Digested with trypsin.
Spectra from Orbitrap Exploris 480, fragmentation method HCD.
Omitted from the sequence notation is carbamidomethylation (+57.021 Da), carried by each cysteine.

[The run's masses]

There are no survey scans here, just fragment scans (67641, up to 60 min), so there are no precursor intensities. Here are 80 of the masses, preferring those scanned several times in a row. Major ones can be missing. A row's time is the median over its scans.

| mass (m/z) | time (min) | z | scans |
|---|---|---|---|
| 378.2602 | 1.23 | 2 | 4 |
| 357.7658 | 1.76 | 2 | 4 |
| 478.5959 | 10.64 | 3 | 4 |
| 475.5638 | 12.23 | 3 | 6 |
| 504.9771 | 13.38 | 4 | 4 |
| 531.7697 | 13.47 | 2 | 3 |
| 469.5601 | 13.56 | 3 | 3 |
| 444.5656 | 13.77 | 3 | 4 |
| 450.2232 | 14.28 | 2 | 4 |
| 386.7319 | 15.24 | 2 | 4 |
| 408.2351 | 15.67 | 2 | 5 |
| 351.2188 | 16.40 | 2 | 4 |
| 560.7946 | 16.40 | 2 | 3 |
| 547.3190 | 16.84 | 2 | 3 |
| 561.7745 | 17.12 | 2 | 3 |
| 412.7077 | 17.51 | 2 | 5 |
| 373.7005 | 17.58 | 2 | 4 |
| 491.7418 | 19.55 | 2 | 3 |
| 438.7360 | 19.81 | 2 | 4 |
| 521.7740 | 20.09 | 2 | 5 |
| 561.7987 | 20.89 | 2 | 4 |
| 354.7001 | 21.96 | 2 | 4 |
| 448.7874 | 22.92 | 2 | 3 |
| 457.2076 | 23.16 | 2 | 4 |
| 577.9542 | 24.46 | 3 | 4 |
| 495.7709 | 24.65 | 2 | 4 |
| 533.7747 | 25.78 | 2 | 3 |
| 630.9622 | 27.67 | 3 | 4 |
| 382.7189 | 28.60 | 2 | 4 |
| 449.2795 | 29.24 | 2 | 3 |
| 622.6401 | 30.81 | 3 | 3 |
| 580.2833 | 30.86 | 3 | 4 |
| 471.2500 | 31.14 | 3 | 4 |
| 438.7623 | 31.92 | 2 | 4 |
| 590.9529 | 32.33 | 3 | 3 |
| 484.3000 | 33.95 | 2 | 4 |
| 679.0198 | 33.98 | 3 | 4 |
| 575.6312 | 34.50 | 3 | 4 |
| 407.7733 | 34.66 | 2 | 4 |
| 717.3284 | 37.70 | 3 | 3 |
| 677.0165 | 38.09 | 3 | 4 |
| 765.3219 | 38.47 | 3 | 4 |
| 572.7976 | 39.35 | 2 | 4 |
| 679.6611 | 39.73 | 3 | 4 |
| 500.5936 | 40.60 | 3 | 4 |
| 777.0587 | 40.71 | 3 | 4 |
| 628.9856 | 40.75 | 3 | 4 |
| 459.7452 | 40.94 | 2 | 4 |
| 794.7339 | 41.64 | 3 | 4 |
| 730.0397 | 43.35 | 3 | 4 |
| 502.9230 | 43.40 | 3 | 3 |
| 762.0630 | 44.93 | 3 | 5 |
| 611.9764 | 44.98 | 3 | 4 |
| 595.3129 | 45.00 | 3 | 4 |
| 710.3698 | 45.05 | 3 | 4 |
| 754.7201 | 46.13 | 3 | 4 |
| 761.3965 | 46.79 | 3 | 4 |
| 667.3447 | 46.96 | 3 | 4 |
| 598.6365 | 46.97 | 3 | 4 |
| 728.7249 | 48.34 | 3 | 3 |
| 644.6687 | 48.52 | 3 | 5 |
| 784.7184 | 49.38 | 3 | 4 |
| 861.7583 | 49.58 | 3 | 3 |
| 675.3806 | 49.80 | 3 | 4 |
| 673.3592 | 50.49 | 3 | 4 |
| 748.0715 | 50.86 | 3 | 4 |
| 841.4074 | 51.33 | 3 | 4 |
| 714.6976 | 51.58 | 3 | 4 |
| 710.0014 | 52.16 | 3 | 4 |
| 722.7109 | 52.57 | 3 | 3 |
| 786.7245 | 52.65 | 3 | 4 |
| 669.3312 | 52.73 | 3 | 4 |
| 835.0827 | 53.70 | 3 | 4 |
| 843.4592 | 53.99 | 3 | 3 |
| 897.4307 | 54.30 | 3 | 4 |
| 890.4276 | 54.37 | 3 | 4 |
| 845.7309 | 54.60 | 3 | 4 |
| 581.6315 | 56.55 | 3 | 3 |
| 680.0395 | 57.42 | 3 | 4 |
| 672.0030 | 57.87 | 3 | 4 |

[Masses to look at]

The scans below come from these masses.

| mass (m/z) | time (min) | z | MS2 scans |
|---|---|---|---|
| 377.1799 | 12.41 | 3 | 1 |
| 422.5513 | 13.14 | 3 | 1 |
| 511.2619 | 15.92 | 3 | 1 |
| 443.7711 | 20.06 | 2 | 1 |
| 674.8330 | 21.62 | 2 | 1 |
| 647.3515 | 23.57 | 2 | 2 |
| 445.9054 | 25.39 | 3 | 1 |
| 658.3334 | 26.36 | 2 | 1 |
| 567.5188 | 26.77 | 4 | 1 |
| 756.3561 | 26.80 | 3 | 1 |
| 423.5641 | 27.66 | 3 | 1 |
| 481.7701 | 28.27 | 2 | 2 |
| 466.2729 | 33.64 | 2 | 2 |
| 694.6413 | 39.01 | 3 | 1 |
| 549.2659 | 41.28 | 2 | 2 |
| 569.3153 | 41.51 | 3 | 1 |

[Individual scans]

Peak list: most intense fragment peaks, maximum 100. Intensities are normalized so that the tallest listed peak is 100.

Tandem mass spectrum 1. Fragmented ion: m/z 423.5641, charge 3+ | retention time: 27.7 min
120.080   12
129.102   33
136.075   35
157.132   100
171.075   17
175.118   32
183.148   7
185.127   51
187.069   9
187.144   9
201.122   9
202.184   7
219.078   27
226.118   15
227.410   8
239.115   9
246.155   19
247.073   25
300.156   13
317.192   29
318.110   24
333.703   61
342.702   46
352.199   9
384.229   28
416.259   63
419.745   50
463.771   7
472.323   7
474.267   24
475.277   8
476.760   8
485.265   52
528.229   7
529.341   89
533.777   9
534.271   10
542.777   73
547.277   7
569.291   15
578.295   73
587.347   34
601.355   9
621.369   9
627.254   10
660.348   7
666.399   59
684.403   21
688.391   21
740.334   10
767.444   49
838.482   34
Annotation: 157.132 is a(2)+, 175.118 is y(1)+, 185.127 is b(2)+, 187.069 is int(AD), 219.078 is int(DM-CO), 246.155 is y(2)+, 247.073 is int(DM), 300.156 is b(3)+, 317.192 is y(3)+, 318.110 is int(ADM), 333.703 is y(6)++, 384.229 is y(7)++, 416.259 is y(4)+, 419.745 is y(8)++, 485.265 is y(9)++, 529.341 is y(5)+, 533.777 is y(10)-H2O++, 534.271 is y(10)-NH3++, 542.777 is y(10)++, 569.291 is y(11)-H2O++, 578.295 is y(11)++, 666.399 is y(6)+, 740.334 is b(7)+, 767.444 is y(7)+, 838.482 is y(8)+
Ranked matches:
#1 LADMATHLVAAR, 99%

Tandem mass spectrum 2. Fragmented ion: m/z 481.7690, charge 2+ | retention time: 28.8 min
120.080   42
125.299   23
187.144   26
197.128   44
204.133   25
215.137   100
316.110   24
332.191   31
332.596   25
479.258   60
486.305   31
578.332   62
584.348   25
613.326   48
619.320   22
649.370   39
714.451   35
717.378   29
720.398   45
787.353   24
Annotation: 120.080 is imm(F), 204.133 is y(2)+, 215.137 is a(2)+, 332.191 is y(3)+, 479.258 is y(4)+, 578.332 is y(5)+, 613.326 is b(6)-H2O+, 649.370 is y(6)+, 720.398 is y(7)+
Ranked matches:
#1 ELAAVFQGK, 99%

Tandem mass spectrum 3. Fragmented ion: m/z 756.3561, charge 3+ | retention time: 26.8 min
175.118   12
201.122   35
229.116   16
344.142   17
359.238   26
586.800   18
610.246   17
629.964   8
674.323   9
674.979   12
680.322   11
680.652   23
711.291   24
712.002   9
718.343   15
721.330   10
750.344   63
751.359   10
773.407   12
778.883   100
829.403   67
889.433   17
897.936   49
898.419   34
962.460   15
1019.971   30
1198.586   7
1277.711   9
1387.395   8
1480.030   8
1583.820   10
Annotation: 175.118 is y(1)+, 201.122 is a(2)+, 229.116 is b(2)+, 344.142 is b(3)+, 359.238 is y(3)+, 586.800 is y(10)++, 610.246 is b(5)+, 711.291 is b(6)+, 750.344 is p-H2O+++, 773.407 is y(7)+, 778.883 is y(14)++, 829.403 is y(15)++, 889.433 is y(16)-NH3++, 897.936 is y(16)++, 962.460 is y(17)++, 1019.971 is y(18)++
Ranked matches:
#1 DIDEHTPATDRQDEIGDLAR, 90%

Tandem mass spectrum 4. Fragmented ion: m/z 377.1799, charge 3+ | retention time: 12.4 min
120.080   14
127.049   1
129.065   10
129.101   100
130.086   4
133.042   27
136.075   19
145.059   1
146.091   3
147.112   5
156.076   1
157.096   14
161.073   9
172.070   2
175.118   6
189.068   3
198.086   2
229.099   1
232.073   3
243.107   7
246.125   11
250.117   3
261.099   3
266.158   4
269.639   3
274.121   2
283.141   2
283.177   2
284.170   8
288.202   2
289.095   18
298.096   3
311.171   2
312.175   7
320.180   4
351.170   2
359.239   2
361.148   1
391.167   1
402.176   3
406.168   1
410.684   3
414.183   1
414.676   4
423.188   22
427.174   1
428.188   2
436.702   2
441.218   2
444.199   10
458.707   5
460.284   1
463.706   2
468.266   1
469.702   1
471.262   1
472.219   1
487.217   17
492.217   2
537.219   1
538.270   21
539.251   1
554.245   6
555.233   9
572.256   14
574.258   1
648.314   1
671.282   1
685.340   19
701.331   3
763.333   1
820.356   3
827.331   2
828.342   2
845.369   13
Annotation: 129.065 is int(GA), 129.101 is a(2)+, 130.086 is y(1)-NH3+, 133.042 is imm(C(cam)), 147.112 is y(1)+, 157.096 is b(2)+, 232.073 is int(AC), 246.125 is int(CI-CO), 261.099 is int(QC-CO), 266.158 is y(2)-H2O+, 274.121 is int(CI), 284.170 is y(2)+, 289.095 is int(QC), 298.096 is int(CH), 402.176 is int(CIQ), 414.676 is y(6)-NH3++, 423.188 is y(6)++, 427.174 is b(5)-H2O+, 444.199 is y(3)+, 458.707 is y(7)++, 487.217 is y(8)++, 554.245 is y(4)-H2O+, 555.233 is y(4)-NH3+, 572.256 is y(4)+, 685.340 is y(5)+, 828.342 is b(8)-H2O+, 845.369 is y(6)+
Ranked matches:
#1 GVGACIQCHK, 99%

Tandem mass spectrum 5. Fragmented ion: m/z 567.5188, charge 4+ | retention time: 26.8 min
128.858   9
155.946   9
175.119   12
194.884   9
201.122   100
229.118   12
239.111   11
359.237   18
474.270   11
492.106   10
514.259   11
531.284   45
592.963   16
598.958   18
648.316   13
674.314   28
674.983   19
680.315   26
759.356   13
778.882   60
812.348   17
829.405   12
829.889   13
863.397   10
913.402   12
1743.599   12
The same neutral mass as scan 3, at another charge and at about the same time. Shared peaks include scan 3's b(2)+, y(1)+, y(3)+, y(14)++ and y(15)++.
Annotation: 175.119 is y(1)+, 201.122 is a(2)+, 229.118 is b(2)+, 239.111 is int(HT), 359.237 is y(3)+, 474.270 is y(4)+, 514.259 is y(5)-NH3+, 531.284 is y(5)+, 598.958 is y(16)+++, 680.315 is y(18)+++, 778.882 is y(14)++, 812.348 is b(14)++, 829.405 is y(15)++
Ranked matches:
#1 DIDEHTPATDRQDEIGDLAR, 90%

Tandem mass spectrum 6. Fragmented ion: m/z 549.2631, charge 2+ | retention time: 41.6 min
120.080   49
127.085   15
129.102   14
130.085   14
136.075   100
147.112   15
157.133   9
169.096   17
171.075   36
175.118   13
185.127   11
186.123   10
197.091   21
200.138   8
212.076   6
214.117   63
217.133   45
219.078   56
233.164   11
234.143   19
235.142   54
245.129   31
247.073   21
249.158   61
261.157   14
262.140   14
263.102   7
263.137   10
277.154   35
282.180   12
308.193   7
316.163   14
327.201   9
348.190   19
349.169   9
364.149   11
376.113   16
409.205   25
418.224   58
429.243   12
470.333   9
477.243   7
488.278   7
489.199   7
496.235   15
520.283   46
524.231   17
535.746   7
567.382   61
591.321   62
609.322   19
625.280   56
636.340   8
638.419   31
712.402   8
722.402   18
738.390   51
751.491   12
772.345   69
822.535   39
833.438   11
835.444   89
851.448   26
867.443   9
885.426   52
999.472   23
Annotation: 120.080 is imm(F), 129.102 is y(1)-H2O+, 130.085 is y(1)-NH3+, 147.112 is y(1)+, 219.078 is a(2)+, 234.143 is y(2)+, 247.073 is b(2)+, 349.169 is y(3)+, 376.113 is b(3)+, 489.199 is b(4)+, 496.235 is y(4)+, 609.322 is y(5)+, 722.402 is y(6)+, 833.438 is y(7)-H2O+, 851.448 is y(7)+
Ranked matches:
#1 DMELLFDSK, 99%
Likely interfering peptide: VNLFTDFDK (2+), giving 214.117 is b(2)+, 262.140 is y(2)+, 327.201 is b(3)+, 409.205 is y(3)+, 524.231 is y(4)+, 625.280 is y(5)+, 772.345 is y(6)+, 885.426 is y(7)+, 999.472 is y(8)+

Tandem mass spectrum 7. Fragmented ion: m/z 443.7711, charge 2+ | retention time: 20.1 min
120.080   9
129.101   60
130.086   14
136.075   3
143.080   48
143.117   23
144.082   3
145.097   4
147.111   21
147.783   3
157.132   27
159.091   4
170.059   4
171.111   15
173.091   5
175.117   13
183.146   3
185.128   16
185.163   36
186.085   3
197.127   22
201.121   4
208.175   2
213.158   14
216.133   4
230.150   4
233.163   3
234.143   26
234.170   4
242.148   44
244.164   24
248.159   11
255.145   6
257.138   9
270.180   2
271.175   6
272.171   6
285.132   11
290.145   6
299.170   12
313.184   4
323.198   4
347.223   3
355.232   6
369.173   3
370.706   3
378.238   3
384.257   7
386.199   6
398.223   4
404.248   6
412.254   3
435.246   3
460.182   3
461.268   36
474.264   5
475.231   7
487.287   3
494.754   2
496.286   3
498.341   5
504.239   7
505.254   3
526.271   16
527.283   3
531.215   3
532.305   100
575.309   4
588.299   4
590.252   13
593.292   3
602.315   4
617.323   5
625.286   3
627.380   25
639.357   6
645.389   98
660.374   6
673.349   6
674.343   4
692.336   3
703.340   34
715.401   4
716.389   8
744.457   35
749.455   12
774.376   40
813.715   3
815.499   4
Annotation: 129.101 is y(1)-H2O+, 130.086 is y(1)-NH3+, 143.080 is b(2)+, 143.117 is int(AV-CO), 144.082 is b(2)+ isotope, 147.111 is y(1)+, 157.132 is int(LA-CO), 171.111 is int(AV), 185.128 is int(LA), 185.163 is int(VL-CO), 186.085 is int(AN), 201.121 is int(IS), 213.158 is int(VL), 216.133 is y(2)-H2O+, 234.143 is y(2)+, 242.148 is b(3)+, 299.170 is int(LAN), 323.198 is y(6)++, 347.223 is y(3)+, 355.232 is b(4)+, 386.199 is int(ANIS), 412.254 is int(LANI), 461.268 is y(4)+, 532.305 is y(5)+, 627.380 is y(6)-H2O+, 645.389 is y(6)+, 744.457 is y(7)+, 815.499 is y(8)+
Ranked matches:
#1 AAVLANISK, 99%

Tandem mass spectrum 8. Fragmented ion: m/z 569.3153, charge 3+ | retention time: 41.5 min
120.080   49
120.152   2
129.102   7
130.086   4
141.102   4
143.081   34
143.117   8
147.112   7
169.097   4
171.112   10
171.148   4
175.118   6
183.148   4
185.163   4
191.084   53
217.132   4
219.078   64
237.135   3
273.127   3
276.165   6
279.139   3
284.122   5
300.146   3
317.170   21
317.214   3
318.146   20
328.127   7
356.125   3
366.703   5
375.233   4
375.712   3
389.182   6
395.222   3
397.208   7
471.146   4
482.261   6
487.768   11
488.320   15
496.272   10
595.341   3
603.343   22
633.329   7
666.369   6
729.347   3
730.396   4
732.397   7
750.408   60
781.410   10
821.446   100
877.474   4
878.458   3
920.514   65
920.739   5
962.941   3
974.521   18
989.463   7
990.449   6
Annotation: 120.080 is imm(F), 129.102 is y(1)-H2O+, 130.086 is y(1)-NH3+, 141.102 is a(2)+, 147.112 is y(1)+, 169.097 is b(2)+, 284.122 is b(3)+, 317.170 is b(6)++, 317.214 is y(3)+, 366.703 is b(7)++, 397.208 is b(4)+, 487.768 is y(9)++, 496.272 is b(5)+, 633.329 is b(6)+, 730.396 is y(7)+, 732.397 is b(7)+, 877.474 is y(8)+, 974.521 is y(9)+
Ranked matches:
#1 PADIVHVPFNDLAAVK, 99%

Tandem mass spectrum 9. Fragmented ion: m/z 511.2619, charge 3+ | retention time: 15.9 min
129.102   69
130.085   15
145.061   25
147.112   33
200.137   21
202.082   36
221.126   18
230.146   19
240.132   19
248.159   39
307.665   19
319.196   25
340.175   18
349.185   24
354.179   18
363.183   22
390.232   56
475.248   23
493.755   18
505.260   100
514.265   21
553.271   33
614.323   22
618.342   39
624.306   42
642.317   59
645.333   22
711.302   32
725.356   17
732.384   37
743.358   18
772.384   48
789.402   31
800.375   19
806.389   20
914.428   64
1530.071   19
Annotation: 129.102 is y(1)-H2O+, 130.085 is y(1)-NH3+, 147.112 is y(1)+, 230.146 is y(2)-H2O+, 248.159 is y(2)+, 319.196 is y(3)+, 363.183 is b(7)-H2O++, 390.232 is y(4)+, 505.260 is y(5)+, 514.265 is b(4)+, 553.271 is b(5)-H2O+, 614.323 is a(6)+, 618.342 is y(6)+, 624.306 is b(6)-H2O+, 642.317 is b(6)+, 725.356 is b(7)-H2O+, 732.384 is y(7)+, 743.358 is b(7)+, 772.384 is y(8)-NH3+, 789.402 is y(8)+, 800.375 is b(8)+, 914.428 is b(9)+
Ranked matches:
#1 ELRDGATGNIDAATK, 99%

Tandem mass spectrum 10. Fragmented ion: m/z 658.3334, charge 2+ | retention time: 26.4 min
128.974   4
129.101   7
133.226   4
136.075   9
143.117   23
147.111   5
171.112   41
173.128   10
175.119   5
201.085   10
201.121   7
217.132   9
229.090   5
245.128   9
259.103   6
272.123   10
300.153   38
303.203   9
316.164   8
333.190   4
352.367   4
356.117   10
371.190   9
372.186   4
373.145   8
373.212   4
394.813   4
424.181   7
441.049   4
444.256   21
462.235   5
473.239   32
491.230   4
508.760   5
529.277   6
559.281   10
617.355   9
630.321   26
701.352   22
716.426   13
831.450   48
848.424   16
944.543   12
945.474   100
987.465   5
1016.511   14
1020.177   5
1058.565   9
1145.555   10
Annotation: 143.117 is a(2)+, 171.112 is b(2)+, 175.119 is y(1)+, 201.085 is int(AE), 245.128 is y(2)-NH3+, 272.123 is int(AEA), 300.153 is b(3)+, 371.190 is b(4)+, 473.239 is y(8)++, 508.760 is y(9)++, 848.424 is y(7)+, 945.474 is y(8)+, 1016.511 is y(9)+, 1145.555 is y(10)+
Ranked matches:
#1 VAEAPREAETSR, 90%

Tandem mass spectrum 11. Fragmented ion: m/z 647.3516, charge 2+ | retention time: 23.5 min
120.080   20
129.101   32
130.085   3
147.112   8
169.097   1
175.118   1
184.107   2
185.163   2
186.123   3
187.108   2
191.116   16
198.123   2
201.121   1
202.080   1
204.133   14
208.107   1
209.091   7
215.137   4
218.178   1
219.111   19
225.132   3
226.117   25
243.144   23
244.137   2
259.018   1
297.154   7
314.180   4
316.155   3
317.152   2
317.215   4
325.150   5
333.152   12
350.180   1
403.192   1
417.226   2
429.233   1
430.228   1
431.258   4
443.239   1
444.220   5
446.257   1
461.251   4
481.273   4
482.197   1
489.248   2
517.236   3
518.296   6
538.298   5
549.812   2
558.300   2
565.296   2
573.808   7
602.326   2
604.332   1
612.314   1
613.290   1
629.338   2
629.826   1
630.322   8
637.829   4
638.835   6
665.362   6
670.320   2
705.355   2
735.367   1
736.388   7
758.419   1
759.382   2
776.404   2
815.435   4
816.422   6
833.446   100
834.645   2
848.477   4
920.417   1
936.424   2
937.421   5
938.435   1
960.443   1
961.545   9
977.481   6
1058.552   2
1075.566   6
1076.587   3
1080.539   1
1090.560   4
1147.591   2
Annotation: 120.080 is imm(F), 129.101 is y(1)-H2O+, 130.085 is y(1)-NH3+, 147.112 is y(1)+, 169.097 is int(PA), 186.123 is y(2)-H2O+, 187.108 is y(2)-NH3+, 191.116 is a(2)+, 202.080 is int(SN), 204.133 is y(2)+, 219.111 is b(2)+, 243.144 is int(NK), 314.180 is int(ANK), 317.215 is y(3)+, 333.152 is b(3)+, 403.192 is int(PAFS), 417.226 is y(8)++, 431.258 is y(4)+, 443.239 is b(4)-H2O+, 444.220 is b(4)-NH3+, 461.251 is b(4)+, 481.273 is y(9)++, 489.248 is b(9)++, 517.236 is int(PAFSN), 518.296 is y(5)+, 538.298 is y(10)++, 558.300 is b(5)+, 565.296 is b(11)-H2O++, 573.808 is y(11)++, 612.314 is b(6)-NH3+, 629.338 is b(6)+, 630.322 is int(PAFSNL), 638.835 is p-NH3++, 665.362 is y(6)+, 736.388 is y(7)+, 759.382 is b(7)-NH3+, 776.404 is b(7)+, 815.435 is y(8)-H2O+, 816.422 is y(8)-NH3+, 833.446 is y(8)+, 960.443 is b(9)-NH3+, 961.545 is y(9)+, 977.481 is b(9)+, 1058.552 is y(10)-NH3+, 1075.566 is y(10)+, 1090.560 is b(10)+, 1147.591 is b(11)+
Ranked matches:
#1 FANKPAFSNLGK, 99%

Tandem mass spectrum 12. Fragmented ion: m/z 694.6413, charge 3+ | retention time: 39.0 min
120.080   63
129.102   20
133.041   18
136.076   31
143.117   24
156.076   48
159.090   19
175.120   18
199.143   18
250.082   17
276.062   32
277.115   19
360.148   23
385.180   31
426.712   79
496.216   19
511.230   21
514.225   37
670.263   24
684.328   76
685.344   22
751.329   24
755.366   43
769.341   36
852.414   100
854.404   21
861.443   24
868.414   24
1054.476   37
Annotation: 120.080 is imm(F), 133.041 is imm(C(cam)), 136.076 is imm(Y), 156.076 is y(1)+, 199.143 is int(VV), 276.062 is int(CD), 277.115 is int(FE), 385.180 is y(4)+, 426.712 is y(9)++, 496.216 is y(5)-H2O+, 514.225 is y(5)+, 670.263 is b(5)+, 684.328 is y(7)+, 751.329 is b(6)-H2O+, 755.366 is y(8)+, 769.341 is b(6)+, 852.414 is y(9)+, 868.414 is b(7)+, 1054.476 is y(11)+
Ranked matches:
#1 ETFEYVVCDSPAGIETGAH, 99%

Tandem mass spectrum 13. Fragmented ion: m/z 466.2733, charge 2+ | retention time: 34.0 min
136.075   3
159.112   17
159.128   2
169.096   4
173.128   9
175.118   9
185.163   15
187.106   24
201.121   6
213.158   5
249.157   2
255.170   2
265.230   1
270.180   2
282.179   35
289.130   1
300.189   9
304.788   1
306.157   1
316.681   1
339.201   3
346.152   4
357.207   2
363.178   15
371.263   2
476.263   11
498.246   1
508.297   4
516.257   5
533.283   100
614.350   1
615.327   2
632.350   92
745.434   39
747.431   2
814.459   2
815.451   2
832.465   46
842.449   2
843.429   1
Annotation: 159.112 is a(2)+, 169.096 is b(2)-H2O+, 173.128 is int(SI-CO), 175.118 is y(1)+, 185.163 is int(IV-CO), 187.106 is b(2)+, 201.121 is int(SI), 213.158 is int(IV), 270.180 is int(IVG), 282.179 is b(3)-H2O+, 289.130 is y(2)-NH3+, 300.189 is b(3)+, 306.157 is y(2)+, 316.681 is y(6)++, 346.152 is y(3)-NH3+, 363.178 is y(3)+, 476.263 is y(4)+, 516.257 is y(5)-NH3+, 533.283 is y(5)+, 615.327 is y(6)-NH3+, 632.350 is y(6)+, 745.434 is y(7)+, 814.459 is y(8)-H2O+, 832.465 is y(8)+
Ranked matches:
#1 VSIVGIGMR, 99%

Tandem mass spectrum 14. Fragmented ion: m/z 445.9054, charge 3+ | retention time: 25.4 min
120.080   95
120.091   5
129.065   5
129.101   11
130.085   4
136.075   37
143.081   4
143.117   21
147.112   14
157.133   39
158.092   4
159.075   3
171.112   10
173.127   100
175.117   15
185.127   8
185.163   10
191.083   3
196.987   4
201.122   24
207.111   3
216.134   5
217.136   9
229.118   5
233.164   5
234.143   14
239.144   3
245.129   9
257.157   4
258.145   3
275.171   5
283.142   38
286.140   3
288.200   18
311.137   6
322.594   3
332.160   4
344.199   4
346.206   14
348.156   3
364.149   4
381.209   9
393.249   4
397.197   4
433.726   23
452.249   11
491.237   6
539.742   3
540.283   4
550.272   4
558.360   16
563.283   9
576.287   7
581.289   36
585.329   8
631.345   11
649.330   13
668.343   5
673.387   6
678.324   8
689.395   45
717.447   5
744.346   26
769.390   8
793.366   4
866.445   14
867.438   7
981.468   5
Annotation: 157.133 is a(2)+, 158.092 is y(1)-NH3+, 175.117 is y(1)+, 185.127 is b(2)+, 286.140 is int(GID), 288.200 is y(2)+, 433.726 is y(7)++, 452.249 is b(5)-H2O+, 491.237 is y(8)++, 540.283 is y(4)+, 576.287 is y(10)++, 581.289 is b(11)++, 668.343 is y(5)+, 769.390 is y(6)+, 866.445 is y(7)+, 981.468 is y(8)+
Ranked matches:
#1 ALGIDPTQHDIR, 99%

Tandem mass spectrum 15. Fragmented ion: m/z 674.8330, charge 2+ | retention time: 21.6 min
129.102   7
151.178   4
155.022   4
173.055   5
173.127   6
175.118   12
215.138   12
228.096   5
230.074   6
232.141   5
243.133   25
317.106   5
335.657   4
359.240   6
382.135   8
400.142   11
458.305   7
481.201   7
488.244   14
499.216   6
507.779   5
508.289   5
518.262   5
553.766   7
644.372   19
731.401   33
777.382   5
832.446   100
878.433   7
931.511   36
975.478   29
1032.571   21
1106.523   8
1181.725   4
Annotation: 173.055 is b(2)+, 175.118 is y(1)+, 230.074 is b(3)+, 317.106 is b(4)+, 359.240 is y(3)+, 400.142 is b(5)-H2O+, 458.305 is y(4)+, 499.216 is b(6)-H2O+, 507.779 is y(10)-H2O++, 644.372 is y(6)+, 731.401 is y(7)+, 832.446 is y(8)+, 931.511 is y(9)+, 1032.571 is y(10)+
Ranked matches:
#1 GDGSTVTSGEVIAR, 90%

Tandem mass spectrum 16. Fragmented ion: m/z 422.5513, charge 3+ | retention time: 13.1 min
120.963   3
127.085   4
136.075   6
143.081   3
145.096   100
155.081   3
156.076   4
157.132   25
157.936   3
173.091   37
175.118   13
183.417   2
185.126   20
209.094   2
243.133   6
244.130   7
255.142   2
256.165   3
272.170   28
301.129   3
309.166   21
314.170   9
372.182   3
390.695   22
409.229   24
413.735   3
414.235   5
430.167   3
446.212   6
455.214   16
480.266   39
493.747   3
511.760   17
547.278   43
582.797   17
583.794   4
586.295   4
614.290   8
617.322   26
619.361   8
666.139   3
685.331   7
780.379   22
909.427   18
Annotation: 136.075 is imm(Y), 143.081 is int(AA), 145.096 is a(2)+, 155.081 is b(2)-H2O+, 157.132 is int(AL-CO), 173.091 is b(2)+, 175.118 is y(1)+, 185.126 is int(AL), 243.133 is int(LE), 244.130 is b(3)+, 255.142 is y(2)-NH3+, 256.165 is int(AAL), 272.170 is y(2)+, 301.129 is int(YH), 309.166 is y(5)++, 314.170 is int(ALE), 390.695 is y(6)++, 409.229 is y(3)+, 430.167 is int(EYH), 446.212 is y(7)-H2O++, 455.214 is y(7)++, 480.266 is y(4)+, 511.760 is y(8)++, 547.278 is y(9)++, 582.797 is y(10)++, 617.322 is y(5)+, 780.379 is y(6)+, 909.427 is y(7)+
Ranked matches:
#1 TAALEYHAHPR, 99%

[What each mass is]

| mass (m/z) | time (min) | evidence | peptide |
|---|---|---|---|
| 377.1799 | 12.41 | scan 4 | GVGACIQCHK |
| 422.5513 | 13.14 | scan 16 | TAALEYHAHPR |
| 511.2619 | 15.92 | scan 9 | ELRDGATGNIDAATK |
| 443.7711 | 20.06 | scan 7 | AAVLANISK |
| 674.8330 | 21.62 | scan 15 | GDGSTVTSGEVIAR |
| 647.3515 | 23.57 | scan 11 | FANKPAFSNLGK |
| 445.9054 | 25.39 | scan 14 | ALGIDPTQHDIR |
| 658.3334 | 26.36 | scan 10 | VAEAPREAETSR |
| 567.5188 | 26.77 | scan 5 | DIDEHTPATDRQDEIGDLAR |
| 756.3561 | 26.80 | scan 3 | DIDEHTPATDRQDEIGDLAR |
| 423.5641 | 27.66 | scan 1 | LADMATHLVAAR |
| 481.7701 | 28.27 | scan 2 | ELAAVFQGK |
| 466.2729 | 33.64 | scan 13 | VSIVGIGMR |
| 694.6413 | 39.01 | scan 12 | ETFEYVVCDSPAGIETGAH |
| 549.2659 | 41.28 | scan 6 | DMELLFDSK |
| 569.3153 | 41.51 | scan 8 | PADIVHVPFNDLAAVK |